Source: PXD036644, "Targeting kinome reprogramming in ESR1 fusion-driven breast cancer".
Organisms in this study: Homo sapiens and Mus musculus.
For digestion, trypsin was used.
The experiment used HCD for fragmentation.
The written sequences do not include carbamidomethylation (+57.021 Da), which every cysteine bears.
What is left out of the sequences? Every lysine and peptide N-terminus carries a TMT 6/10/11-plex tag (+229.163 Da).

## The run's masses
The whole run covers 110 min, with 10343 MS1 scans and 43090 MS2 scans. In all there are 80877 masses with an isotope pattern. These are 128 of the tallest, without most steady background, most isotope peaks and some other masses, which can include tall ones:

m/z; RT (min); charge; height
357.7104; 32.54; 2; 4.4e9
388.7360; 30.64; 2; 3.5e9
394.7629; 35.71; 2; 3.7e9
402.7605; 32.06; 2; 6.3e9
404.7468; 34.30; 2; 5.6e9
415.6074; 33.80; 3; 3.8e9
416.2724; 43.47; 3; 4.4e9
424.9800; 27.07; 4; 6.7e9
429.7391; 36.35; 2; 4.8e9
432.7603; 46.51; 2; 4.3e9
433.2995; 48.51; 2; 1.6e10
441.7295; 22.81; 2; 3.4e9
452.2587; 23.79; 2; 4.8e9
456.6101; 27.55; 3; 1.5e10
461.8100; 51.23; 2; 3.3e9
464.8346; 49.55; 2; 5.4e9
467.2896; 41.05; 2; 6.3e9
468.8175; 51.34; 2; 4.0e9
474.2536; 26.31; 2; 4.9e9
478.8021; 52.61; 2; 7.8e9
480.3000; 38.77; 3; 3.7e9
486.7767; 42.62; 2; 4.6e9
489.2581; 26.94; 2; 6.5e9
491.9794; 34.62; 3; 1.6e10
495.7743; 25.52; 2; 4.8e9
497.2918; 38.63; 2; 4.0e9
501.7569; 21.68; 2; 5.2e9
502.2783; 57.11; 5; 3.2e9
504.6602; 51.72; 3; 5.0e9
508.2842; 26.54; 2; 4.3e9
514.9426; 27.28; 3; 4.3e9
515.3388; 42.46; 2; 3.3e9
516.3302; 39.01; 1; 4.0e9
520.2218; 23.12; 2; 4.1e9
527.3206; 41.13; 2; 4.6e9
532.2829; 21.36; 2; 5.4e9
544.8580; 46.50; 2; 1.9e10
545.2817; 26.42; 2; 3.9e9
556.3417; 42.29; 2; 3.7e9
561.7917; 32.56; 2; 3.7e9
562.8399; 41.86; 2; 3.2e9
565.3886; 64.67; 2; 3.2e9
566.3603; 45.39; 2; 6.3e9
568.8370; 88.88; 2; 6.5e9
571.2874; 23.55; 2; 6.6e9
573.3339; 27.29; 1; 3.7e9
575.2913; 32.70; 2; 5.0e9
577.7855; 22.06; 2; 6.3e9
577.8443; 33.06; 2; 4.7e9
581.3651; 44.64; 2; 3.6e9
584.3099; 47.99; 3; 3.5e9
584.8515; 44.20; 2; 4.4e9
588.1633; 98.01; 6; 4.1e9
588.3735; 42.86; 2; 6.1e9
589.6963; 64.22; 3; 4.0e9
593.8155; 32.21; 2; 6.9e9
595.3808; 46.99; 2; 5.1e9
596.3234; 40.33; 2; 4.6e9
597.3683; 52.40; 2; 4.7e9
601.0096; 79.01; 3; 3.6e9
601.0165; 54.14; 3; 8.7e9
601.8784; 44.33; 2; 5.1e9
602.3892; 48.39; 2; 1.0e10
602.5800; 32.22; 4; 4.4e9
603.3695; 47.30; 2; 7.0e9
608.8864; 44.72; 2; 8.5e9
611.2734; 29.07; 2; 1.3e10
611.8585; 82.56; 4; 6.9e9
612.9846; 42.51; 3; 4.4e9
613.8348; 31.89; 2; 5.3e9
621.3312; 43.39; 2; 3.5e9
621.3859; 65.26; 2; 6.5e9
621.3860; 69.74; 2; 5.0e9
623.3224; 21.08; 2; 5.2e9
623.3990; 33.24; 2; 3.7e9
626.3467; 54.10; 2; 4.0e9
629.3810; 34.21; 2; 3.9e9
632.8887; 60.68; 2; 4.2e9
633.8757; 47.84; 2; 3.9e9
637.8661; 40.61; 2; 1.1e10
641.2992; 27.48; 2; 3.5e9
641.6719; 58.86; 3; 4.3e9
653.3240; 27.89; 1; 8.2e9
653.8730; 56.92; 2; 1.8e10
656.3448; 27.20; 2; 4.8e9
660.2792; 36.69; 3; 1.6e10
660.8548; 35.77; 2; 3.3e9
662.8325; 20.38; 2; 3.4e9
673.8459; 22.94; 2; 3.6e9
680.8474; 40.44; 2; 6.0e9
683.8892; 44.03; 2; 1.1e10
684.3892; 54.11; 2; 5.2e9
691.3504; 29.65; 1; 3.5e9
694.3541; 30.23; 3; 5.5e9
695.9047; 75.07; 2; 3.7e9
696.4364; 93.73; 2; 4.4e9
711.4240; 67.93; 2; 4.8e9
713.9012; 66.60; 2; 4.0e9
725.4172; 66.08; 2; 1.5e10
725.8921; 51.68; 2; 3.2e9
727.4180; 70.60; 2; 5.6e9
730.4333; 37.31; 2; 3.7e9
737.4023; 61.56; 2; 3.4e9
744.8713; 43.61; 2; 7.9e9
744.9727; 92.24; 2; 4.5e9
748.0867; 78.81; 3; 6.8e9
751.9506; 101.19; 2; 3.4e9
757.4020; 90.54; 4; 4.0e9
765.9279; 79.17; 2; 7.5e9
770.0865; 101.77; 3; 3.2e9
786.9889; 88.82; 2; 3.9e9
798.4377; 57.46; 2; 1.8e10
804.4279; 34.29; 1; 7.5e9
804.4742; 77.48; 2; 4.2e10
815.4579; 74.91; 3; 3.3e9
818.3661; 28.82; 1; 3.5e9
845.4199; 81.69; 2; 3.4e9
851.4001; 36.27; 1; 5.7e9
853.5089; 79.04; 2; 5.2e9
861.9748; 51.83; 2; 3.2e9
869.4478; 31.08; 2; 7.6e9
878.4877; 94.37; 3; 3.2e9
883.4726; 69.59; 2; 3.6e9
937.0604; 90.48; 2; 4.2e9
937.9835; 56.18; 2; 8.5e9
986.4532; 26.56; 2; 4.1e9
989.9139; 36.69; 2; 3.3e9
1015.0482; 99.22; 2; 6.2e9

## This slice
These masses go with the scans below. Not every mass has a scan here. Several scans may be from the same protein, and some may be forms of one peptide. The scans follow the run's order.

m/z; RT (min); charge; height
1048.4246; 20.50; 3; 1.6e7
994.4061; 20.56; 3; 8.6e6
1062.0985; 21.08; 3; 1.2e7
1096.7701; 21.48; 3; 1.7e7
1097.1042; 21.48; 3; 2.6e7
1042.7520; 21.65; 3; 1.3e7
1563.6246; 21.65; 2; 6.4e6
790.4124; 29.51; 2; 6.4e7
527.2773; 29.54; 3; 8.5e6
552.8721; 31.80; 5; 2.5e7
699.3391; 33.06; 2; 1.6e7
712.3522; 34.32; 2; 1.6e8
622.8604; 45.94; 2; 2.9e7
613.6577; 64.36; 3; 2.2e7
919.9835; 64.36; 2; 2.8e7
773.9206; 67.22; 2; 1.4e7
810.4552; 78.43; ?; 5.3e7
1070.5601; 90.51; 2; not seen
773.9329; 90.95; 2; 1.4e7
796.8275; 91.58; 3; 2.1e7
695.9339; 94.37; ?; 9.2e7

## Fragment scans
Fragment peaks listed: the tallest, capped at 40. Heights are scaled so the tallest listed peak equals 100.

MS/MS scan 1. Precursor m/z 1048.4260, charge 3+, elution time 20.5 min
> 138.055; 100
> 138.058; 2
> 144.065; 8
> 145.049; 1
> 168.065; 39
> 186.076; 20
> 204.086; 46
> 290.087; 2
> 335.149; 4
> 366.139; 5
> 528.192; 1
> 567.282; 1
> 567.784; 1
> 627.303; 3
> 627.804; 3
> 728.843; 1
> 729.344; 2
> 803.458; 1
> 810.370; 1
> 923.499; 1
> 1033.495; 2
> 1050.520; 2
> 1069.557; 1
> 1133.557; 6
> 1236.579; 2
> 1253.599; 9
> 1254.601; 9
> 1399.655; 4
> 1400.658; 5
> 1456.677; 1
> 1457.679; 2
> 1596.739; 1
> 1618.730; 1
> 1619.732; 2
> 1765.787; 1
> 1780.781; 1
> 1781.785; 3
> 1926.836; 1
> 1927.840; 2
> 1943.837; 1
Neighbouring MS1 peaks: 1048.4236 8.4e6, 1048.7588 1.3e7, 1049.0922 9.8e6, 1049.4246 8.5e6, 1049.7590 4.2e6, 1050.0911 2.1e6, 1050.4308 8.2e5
Labelled peaks: no assignments
First choice: unknown

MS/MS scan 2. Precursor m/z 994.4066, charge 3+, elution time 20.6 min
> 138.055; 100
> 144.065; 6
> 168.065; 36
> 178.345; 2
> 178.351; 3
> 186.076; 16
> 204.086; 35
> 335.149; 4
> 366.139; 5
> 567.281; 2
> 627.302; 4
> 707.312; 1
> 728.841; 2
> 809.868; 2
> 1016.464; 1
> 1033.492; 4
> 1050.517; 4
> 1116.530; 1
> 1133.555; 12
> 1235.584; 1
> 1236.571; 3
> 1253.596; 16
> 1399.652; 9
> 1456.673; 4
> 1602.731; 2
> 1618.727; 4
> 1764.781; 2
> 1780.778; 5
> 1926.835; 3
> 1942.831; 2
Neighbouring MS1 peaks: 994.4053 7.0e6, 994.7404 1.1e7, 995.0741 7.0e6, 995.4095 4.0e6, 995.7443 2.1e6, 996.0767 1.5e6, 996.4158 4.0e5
Labelled peaks: 335.149 = y2 | 707.312 = y6 | 138.055 = oxonium HexNAc fragment | 144.065 = oxonium HexNAc fragment | 168.065 = oxonium HexNAc-2H2O | 186.076 = oxonium HexNAc-H2O | 204.086 = oxonium HexNAc | 366.139 = oxonium HexHexNAc | 627.302 = Y1^2 | 728.841 = Y2^2 | 809.868 = Y3^2 | 1050.517 = Y0 | 1253.596 = Y1 | 1399.652 = Y1+Fuc | 1456.673 = Y2 | 1602.731 = Y2+Fuc | 1618.727 = Y3 | 1780.778 = Y4 | 1942.831 = Y5
First choice: N(HexNAc4Hex6Fuc1)ATAECR (probable)
Source protein: Microfibrillar-associated protein 5 (Mfap5, Q9QZJ6, Mus musculus)

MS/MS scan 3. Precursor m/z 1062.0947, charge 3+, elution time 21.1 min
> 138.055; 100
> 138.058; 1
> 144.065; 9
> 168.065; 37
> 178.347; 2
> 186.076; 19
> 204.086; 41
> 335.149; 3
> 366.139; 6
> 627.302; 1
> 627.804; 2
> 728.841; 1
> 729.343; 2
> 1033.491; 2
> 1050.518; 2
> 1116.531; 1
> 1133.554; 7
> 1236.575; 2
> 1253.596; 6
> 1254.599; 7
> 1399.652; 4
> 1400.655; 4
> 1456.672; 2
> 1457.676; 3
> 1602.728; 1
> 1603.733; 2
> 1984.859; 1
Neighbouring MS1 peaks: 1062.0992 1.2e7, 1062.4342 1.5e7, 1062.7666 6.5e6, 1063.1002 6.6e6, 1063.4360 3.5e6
Labelled peaks: no assignments
First choice: no peptide assigned

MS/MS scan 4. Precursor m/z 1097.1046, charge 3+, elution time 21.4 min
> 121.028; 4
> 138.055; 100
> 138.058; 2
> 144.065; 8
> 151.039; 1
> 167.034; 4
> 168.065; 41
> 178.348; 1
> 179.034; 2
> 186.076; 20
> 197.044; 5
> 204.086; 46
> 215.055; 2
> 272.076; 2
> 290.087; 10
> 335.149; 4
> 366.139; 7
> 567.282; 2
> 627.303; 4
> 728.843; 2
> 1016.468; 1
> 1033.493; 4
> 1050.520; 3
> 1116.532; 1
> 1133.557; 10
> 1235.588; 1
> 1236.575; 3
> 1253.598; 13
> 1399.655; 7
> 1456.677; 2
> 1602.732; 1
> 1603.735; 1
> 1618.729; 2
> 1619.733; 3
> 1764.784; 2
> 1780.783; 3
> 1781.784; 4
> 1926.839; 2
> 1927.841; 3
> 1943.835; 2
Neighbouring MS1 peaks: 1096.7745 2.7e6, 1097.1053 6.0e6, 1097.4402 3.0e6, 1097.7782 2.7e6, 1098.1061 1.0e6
Labelled peaks: no assignments
First choice: no reliable match

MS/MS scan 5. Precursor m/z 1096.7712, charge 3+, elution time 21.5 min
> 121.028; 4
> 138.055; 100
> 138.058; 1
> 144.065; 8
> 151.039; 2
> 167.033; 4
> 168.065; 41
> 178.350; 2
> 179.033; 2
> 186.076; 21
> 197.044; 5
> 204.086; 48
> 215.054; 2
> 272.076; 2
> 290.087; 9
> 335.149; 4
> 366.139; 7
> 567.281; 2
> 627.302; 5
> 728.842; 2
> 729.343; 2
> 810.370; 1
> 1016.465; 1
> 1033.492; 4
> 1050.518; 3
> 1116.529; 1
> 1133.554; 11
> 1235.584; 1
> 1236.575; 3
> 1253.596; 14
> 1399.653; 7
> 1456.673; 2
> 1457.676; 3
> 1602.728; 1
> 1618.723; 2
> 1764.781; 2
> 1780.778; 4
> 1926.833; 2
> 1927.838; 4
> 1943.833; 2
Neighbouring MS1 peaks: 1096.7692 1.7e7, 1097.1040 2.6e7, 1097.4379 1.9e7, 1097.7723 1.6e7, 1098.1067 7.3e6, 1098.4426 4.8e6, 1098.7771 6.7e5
Labelled peaks: no assignments
First choice: no peptide assigned

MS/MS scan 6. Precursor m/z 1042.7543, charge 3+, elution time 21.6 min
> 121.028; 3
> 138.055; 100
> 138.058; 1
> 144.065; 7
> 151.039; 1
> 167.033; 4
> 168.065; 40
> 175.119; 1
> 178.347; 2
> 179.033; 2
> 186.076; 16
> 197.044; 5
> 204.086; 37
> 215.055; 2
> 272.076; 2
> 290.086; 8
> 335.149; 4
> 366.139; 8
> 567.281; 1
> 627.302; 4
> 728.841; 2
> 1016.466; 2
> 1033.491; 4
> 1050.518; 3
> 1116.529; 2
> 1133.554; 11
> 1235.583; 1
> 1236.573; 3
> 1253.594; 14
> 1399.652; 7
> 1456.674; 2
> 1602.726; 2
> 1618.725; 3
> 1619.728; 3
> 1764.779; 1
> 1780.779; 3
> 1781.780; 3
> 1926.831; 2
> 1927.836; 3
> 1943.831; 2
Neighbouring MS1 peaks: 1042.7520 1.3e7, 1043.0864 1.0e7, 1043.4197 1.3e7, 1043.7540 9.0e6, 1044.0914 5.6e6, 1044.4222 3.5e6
Labelled peaks: 175.119 = y1 | 335.149 = y2 | 138.055 = oxonium HexNAc fragment | 144.065 = oxonium HexNAc fragment | 168.065 = oxonium HexNAc-2H2O | 186.076 = oxonium HexNAc-H2O | 204.086 = oxonium HexNAc | 366.139 = oxonium HexHexNAc | 627.302 = Y1^2 | 728.841 = Y2^2 | 1050.518 = Y0 | 1253.594 = Y1 | 1456.674 = Y2 | 1618.725 = Y3 | 1780.779 = Y4 | 1619.728 = Y3+i | 1781.780 = Y4+i
First choice: NATAECR carrying about 2076 Da of N-glycan of unsettled composition (probable)
Source protein: Microfibrillar-associated protein 5 (Mfap5, Q9QZJ6, Mus musculus)

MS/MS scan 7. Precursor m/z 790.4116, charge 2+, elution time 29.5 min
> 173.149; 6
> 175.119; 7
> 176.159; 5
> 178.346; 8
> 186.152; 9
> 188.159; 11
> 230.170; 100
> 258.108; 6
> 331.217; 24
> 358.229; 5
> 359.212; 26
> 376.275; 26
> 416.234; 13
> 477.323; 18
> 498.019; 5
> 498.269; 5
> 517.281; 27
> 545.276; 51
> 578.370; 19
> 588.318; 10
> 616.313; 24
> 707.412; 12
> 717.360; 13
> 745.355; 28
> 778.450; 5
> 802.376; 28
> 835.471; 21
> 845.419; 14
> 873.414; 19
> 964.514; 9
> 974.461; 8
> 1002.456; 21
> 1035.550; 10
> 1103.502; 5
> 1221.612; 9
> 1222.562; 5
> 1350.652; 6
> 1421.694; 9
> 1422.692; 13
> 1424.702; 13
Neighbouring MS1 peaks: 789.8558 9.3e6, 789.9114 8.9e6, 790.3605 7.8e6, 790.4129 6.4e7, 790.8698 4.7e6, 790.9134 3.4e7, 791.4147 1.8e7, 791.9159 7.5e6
Labelled peaks: 376.275 = y1 | 477.323 = y2 | 578.370 = y3 | 707.412 = y4 | 778.450 = y5 | 835.471 = y6 | 964.514 = y7 | 1035.550 = y8 | 1221.612 = y10 | 359.212 = b1 | 416.234 = b2 | 545.276 = b3 | 616.313 = b4 | 745.355 = b5 | 802.376 = b6 | 873.414 = b7 | 1002.456 = b8 | 1103.502 = b9 | 331.217 = a1 | 517.281 = a3 | 588.318 = a4 | 717.360 = a5 | 845.419 = a7 | 974.461 = a8 | 258.108 = internal GEA | 230.170 = cleaved tag
First choice: EGEAEGAETTK (secure)
Source protein: Serine/threonine-protein kinase Chk2 (CHEK2, O96017, Homo sapiens)

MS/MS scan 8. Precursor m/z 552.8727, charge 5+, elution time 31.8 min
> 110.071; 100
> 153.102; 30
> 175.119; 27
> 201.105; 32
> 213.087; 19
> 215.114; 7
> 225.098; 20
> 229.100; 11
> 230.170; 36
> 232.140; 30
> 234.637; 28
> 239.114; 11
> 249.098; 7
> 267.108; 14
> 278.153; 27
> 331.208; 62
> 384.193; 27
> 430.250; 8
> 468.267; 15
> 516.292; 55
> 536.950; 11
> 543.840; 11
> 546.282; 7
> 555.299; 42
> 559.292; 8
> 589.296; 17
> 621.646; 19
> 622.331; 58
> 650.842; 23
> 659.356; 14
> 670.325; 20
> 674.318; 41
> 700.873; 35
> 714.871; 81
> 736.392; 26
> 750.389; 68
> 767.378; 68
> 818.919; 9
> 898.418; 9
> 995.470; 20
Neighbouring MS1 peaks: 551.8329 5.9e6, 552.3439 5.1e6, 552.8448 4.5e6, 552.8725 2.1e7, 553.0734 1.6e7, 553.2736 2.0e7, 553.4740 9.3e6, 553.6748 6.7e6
Labelled peaks: 175.119 = y1 | 232.140 = y2 | 331.208 = y3 | 468.267 = y4 | 234.637 = y4^2 | 555.299 = y5 | 278.153 = y5^2 | 670.325 = y6 | 767.378 = y7 | 384.193 = y7^2 | 898.418 = y8 | 995.470 = y9 | 430.250 = b2 | 559.292 = b3 | 674.318 = b4 | 516.292 = b5^2 | 622.331 = b7^2 | 650.842 = b8^2 | 714.871 = b9^2 | 750.389 = b10^2 | 818.919 = b11^2 | 546.282 = b11^3 | 589.296 = b12^3 | 621.646 = b13^3 | 215.114 = y2-NH3 | 201.105 = internal PM-CO | 213.087 = internal PD | 225.098 = internal SH | 229.100 = internal PM | 239.114 = internal HE-CO | 249.098 = internal HE-H2O | 267.108 = internal HE | 110.071 = imm H | 230.170 = cleaved tag
First choice: AEEDKPDGQAHEPMPDSHVGR (secure)
Source protein: Rho guanine nucleotide exchange factor 10-like protein (ARHGEF10L, Q9HCE6, Homo sapiens)

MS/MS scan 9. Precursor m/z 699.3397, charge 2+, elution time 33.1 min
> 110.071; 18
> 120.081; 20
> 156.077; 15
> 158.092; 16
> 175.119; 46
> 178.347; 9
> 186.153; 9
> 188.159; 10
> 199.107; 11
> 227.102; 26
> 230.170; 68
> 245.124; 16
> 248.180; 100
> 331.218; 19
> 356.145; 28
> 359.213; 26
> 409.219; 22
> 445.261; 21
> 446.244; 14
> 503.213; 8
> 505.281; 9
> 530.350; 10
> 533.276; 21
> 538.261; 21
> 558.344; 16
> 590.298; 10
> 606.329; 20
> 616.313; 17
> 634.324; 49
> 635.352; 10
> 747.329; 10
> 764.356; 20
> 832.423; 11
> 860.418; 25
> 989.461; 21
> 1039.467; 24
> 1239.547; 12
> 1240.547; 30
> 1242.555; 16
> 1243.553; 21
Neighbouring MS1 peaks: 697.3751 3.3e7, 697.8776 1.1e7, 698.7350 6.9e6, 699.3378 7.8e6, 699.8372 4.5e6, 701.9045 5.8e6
Labelled peaks: 175.119 = y1 | 409.219 = y3 | 538.261 = y4 | 764.356 = y6 | 1039.467 = y9 | 359.213 = b1 | 446.244 = b2 | 533.276 = b3 | 634.324 = b4 | 860.418 = b6 | 989.461 = b7 | 158.092 = y1-NH3 | 245.124 = y2-NH3 | 747.329 = y6-NH3 | 616.313 = b4-H2O | 331.218 = a1 | 505.281 = a3 | 606.329 = a4 | 832.423 = a6 | 199.107 = internal TP | 227.102 = internal PE | 356.145 = internal PEE | 503.213 = internal PEEF | 120.081 = imm F | 230.170 = cleaved tag
First choice: ESSTPEEFSR (secure)
Source protein: Citron Rho-interacting kinase (CIT, O14578, Homo sapiens)

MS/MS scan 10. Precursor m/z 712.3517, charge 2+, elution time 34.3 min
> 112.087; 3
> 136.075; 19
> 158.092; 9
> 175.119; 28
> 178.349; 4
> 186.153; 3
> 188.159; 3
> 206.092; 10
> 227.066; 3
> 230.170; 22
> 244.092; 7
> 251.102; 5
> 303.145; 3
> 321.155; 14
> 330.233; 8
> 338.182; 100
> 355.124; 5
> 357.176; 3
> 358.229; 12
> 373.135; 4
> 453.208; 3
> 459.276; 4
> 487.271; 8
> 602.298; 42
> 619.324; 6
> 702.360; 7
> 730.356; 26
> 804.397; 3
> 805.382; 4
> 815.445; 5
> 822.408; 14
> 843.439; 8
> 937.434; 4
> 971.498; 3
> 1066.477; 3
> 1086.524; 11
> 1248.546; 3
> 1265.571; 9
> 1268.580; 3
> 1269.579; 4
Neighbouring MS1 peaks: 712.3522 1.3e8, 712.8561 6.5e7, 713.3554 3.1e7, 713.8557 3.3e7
Labelled peaks: 175.119 = y1 | 338.182 = y2 | 453.208 = y3 | 822.408 = y6 | 937.434 = y7 | 1066.477 = y8 | 358.229 = b1 | 487.271 = b2 | 602.298 = b3 | 730.356 = b4 | 843.439 = b5 | 971.498 = b6 | 1086.524 = b7 | 158.092 = y1-NH3 | 321.155 = y2-NH3 | 804.397 = y6-H2O | 805.382 = y6-NH3 | 330.233 = a1 | 459.276 = a2 | 702.360 = a4 | 815.445 = a5 | 244.092 = internal DQ | 355.124 = internal EDQ-H2O | 357.176 = internal DQL | 373.135 = internal EDQ | 112.087 = imm R-NH3 | 136.075 = imm Y | 230.170 = cleaved tag
First choice: QEDQLQDYR (secure)
Source protein: Protein GOLM2 (GOLM2, Q6P4E1, Homo sapiens)

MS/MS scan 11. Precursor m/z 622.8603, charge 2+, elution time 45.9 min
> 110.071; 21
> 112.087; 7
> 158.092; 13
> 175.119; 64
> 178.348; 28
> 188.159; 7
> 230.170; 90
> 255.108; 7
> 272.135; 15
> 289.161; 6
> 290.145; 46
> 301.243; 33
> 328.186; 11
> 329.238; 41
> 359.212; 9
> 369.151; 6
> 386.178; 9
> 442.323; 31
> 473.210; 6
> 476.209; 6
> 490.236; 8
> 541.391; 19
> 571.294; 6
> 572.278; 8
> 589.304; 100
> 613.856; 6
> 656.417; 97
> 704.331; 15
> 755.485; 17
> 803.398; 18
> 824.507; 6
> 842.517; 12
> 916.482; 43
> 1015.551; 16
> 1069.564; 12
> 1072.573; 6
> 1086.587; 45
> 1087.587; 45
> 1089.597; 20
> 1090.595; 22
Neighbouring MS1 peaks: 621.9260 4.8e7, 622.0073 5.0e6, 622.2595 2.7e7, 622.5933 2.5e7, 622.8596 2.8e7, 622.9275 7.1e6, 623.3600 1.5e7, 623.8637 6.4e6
Labelled peaks: 175.119 = y1 | 289.161 = y2 | 490.236 = y4 | 589.304 = y5 | 704.331 = y6 | 803.398 = y7 | 916.482 = y8 | 329.238 = b1 | 442.323 = b2 | 541.391 = b3 | 656.417 = b4 | 755.485 = b5 | 842.517 = b6 | 158.092 = y1-NH3 | 272.135 = y2-NH3 | 386.178 = y3-NH3 | 473.210 = y4-NH3 | 571.294 = y5-H2O | 572.278 = y5-NH3 | 824.507 = b6-H2O | 301.243 = a1 | 613.856 = p-H2O^2 | 328.186 = internal LVD | 112.087 = imm R-NH3 | 230.170 = cleaved tag
First choice: VLVDVSNNR (secure)
Source protein: Metalloreductase STEAP4 (Steap4, Q923B6, Mus musculus)

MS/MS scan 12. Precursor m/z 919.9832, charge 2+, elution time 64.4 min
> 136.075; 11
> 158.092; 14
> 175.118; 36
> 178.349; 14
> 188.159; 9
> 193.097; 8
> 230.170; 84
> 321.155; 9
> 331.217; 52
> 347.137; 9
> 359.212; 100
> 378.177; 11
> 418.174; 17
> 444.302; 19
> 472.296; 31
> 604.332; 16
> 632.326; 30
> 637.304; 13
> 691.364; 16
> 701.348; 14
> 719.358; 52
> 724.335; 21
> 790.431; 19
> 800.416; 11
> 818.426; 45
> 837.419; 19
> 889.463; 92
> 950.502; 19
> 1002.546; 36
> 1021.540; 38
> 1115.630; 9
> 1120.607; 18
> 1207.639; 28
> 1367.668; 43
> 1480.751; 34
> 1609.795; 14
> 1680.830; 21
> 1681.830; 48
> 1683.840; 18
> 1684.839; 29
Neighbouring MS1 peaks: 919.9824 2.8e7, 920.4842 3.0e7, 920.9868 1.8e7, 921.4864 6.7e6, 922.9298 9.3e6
Labelled peaks: 175.118 = y1 | 637.304 = y6 | 724.335 = y7 | 837.419 = y8 | 950.502 = y9 | 1021.540 = y10 | 1120.607 = y11 | 1207.639 = y12 | 1367.668 = y13 | 1480.751 = y14 | 359.212 = b1 | 472.296 = b2 | 632.326 = b3 | 719.358 = b4 | 818.426 = b5 | 889.463 = b6 | 1002.546 = b7 | 1115.630 = b8 | 158.092 = y1-NH3 | 321.155 = y2-NH3 | 378.177 = y3-NH3 | 701.348 = b4-H2O | 800.416 = b5-H2O | 331.217 = a1 | 444.302 = a2 | 691.364 = a4 | 790.431 = a5 | 347.137 = internal CSV | 418.174 = internal CSVA | 136.075 = imm Y | 230.170 = cleaved tag
First choice: EICSVAIISGGQGYR (secure)
Source protein: Rho guanine nucleotide exchange factor 10-like protein (ARHGEF10L, Q9HCE6, Homo sapiens)

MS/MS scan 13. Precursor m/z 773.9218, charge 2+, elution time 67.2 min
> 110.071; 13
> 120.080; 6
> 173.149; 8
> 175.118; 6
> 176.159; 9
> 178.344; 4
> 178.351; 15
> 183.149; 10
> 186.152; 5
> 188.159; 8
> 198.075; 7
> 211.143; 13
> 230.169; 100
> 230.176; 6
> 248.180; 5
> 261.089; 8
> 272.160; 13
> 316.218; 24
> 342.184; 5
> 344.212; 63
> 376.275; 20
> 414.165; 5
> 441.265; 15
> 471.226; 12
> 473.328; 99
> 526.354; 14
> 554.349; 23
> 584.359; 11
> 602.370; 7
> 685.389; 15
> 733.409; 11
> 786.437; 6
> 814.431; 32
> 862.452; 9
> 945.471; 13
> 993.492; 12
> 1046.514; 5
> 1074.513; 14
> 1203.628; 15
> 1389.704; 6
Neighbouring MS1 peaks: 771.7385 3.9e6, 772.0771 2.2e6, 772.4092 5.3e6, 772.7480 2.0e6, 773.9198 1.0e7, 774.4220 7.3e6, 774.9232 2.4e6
Labelled peaks: 376.275 = y1 | 473.328 = y2 | 602.370 = y3 | 733.409 = y4 | 862.452 = y5 | 993.492 = y6 | 1203.628 = y8 | 344.212 = b1 | 441.265 = b2 | 554.349 = b3 | 685.389 = b4 | 814.431 = b5 | 945.471 = b6 | 1074.513 = b7 | 584.359 = y3-H2O | 316.218 = a1 | 526.354 = a3 | 786.437 = a5 | 1046.514 = a7 | 183.149 = internal PL-CO | 211.143 = internal PL | 261.089 = internal ME | 342.184 = internal PLM | 471.226 = internal PLME | 230.169 = cleaved tag
First choice: NPLMEMEPK (secure)
Source protein: Rho guanine nucleotide exchange factor 10-like protein (ARHGEF10L, Q9HCE6, Homo sapiens)

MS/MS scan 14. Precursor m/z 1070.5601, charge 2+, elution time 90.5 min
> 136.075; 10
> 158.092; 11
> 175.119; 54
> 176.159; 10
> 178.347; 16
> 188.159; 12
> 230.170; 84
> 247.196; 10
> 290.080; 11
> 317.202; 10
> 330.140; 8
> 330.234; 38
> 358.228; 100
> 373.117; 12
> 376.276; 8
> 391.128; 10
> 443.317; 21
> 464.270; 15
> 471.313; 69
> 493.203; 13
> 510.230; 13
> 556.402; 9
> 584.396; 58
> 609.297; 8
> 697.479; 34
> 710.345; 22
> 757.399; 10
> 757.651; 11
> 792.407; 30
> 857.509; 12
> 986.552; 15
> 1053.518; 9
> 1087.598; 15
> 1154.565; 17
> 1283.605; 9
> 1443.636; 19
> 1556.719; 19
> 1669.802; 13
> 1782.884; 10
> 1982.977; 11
Labelled peaks: 175.119 = y1 | 510.230 = y4 | 609.297 = y5 | 710.345 = y6 | 1053.518 = y9 | 1154.565 = y10 | 1283.605 = y11 | 1443.636 = y12 | 1556.719 = y13 | 1669.802 = y14 | 1782.884 = y15 | 358.228 = b1 | 471.313 = b2 | 584.396 = b3 | 697.479 = b4 | 857.509 = b5 | 986.552 = b6 | 1087.598 = b7 | 158.092 = y1-NH3 | 330.140 = y3-NH3 | 493.203 = y4-NH3 | 330.234 = a1 | 443.317 = a2 | 556.402 = a3 | 290.080 = internal CE | 373.117 = internal CET-H2O | 391.128 = internal CET | 136.075 = imm Y | 230.170 = cleaved tag
First choice: QLLLCETLTETVYGDR (secure)
Source protein: Rho guanine nucleotide exchange factor 10-like protein (ARHGEF10L, Q9HCE6, Homo sapiens)

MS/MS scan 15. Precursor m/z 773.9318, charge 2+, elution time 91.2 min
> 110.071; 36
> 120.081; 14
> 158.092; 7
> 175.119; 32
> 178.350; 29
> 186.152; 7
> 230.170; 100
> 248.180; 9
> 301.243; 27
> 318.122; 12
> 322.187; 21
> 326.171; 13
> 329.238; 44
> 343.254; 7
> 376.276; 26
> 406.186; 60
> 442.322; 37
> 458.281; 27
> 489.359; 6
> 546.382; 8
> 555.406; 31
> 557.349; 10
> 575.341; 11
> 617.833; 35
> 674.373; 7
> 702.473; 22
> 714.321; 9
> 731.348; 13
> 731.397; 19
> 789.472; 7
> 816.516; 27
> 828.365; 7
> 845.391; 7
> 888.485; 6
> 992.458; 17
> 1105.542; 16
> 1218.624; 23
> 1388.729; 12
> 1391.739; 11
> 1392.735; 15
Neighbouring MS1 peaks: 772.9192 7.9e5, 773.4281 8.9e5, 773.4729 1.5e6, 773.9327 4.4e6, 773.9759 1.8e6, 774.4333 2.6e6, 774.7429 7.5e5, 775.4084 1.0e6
Labelled peaks: 175.119 = y1 | 406.186 = y3 | 731.348 = y6 | 845.391 = y7 | 992.458 = y8 | 1105.542 = y9 | 1218.624 = y10 | 329.238 = b1 | 442.322 = b2 | 555.406 = b3 | 702.473 = b4 | 816.516 = b5 | 158.092 = y1-NH3 | 318.122 = y2-NH3 | 714.321 = y6-NH3 | 828.365 = y7-NH3 | 301.243 = a1 | 326.171 = internal PLD | 120.081 = imm F | 230.170 = cleaved tag
First choice: VILFNPLDACR (secure)
Source protein: Stonin-2 (STON2, Q8WXE9, Homo sapiens)

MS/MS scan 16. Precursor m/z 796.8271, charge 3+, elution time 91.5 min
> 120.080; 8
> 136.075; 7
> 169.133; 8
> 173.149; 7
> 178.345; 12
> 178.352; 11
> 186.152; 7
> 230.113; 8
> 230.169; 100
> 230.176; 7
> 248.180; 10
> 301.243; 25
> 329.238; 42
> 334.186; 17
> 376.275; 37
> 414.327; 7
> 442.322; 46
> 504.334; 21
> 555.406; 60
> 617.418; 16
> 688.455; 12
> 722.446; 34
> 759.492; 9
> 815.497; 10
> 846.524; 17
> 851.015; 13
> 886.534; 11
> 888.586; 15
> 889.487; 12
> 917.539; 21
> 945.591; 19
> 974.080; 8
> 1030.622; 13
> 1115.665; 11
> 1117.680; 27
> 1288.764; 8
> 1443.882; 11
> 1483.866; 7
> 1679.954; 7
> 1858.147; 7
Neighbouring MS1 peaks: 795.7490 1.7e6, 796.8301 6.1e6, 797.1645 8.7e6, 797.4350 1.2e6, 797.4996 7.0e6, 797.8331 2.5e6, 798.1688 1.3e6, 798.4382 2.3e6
Labelled peaks: 376.275 = y1 | 504.334 = y2 | 617.418 = y3 | 688.455 = y4 | 759.492 = y5 | 846.524 = y6 | 945.591 = y7 | 1483.866 = y12 | 917.539 = y15^2 | 974.080 = y16^2 | 1030.622 = y17^2 | 329.238 = b1 | 442.322 = b2 | 555.406 = b3 | 1443.882 = b11 | 722.446 = b11^2 | 815.497 = b13^2 | 851.015 = b14^2 | 886.534 = b15^2 | 888.586 = b6-NH3 | 301.243 = a1 | 414.327 = a2 | 230.113 = internal SAA | 230.169 = cleaved tag
First choice: VILPPRPVLNDVSAALQK (secure)
Source protein: Isoform 5 of Synaptotagmin-like protein 2 (SYTL2, Q9HCH5-7, Homo sapiens) (or a close relative)

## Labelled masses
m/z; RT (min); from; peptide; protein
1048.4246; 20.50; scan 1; not assigned; -
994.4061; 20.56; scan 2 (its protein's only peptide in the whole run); N(HexNAc4Hex6Fuc1)ATAECR; Mfap5 (rests on one peptide)
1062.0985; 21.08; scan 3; not assigned; -
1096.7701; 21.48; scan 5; not assigned; -
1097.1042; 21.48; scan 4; not assigned; -
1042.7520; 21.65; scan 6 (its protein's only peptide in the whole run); NATAECR plus an N-glycan near 2076 Da; its composition is open; Mfap5 (rests on one peptide)
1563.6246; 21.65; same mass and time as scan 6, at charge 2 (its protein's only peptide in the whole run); NATAECR with an N-glycan of about 2076 Da, composition not settled; Mfap5 (rests on one peptide)
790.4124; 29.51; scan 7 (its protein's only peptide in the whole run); EGEAEGAETTK; CHEK2 (rests on one peptide)
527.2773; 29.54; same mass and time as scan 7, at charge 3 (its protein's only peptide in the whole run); EGEAEGAETTK; CHEK2 (rests on one peptide)
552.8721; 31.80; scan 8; AEEDKPDGQAHEPMPDSHVGR; ARHGEF10L
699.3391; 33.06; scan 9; ESSTPEEFSR; CIT
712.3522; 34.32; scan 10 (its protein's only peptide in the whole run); QEDQLQDYR; GOLM2 (rests on one peptide)
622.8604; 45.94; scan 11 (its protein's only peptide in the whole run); VLVDVSNNR; Steap4 (rests on one peptide)
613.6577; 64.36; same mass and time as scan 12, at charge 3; EICSVAIISGGQGYR; ARHGEF10L
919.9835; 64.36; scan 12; EICSVAIISGGQGYR; ARHGEF10L
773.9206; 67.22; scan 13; NPLMEMEPK; ARHGEF10L
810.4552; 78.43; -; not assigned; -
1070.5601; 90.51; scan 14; QLLLCETLTETVYGDR; ARHGEF10L
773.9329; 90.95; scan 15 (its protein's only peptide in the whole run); VILFNPLDACR; STON2 (rests on one peptide)
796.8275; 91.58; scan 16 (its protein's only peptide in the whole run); VILPPRPVLNDVSAALQK; SYTL2 (or a close relative) (rests on one peptide)
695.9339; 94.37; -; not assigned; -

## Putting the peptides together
- Scans 8, 12, 13 and 14: 4 peptides of Rho guanine nucleotide exchange factor 10-like protein (ARHGEF10L, Q9HCE6, Homo sapiens). These scans cover residues 344-352, 536-551, 1143-1163 and 1234-1248 of its 1279 residues.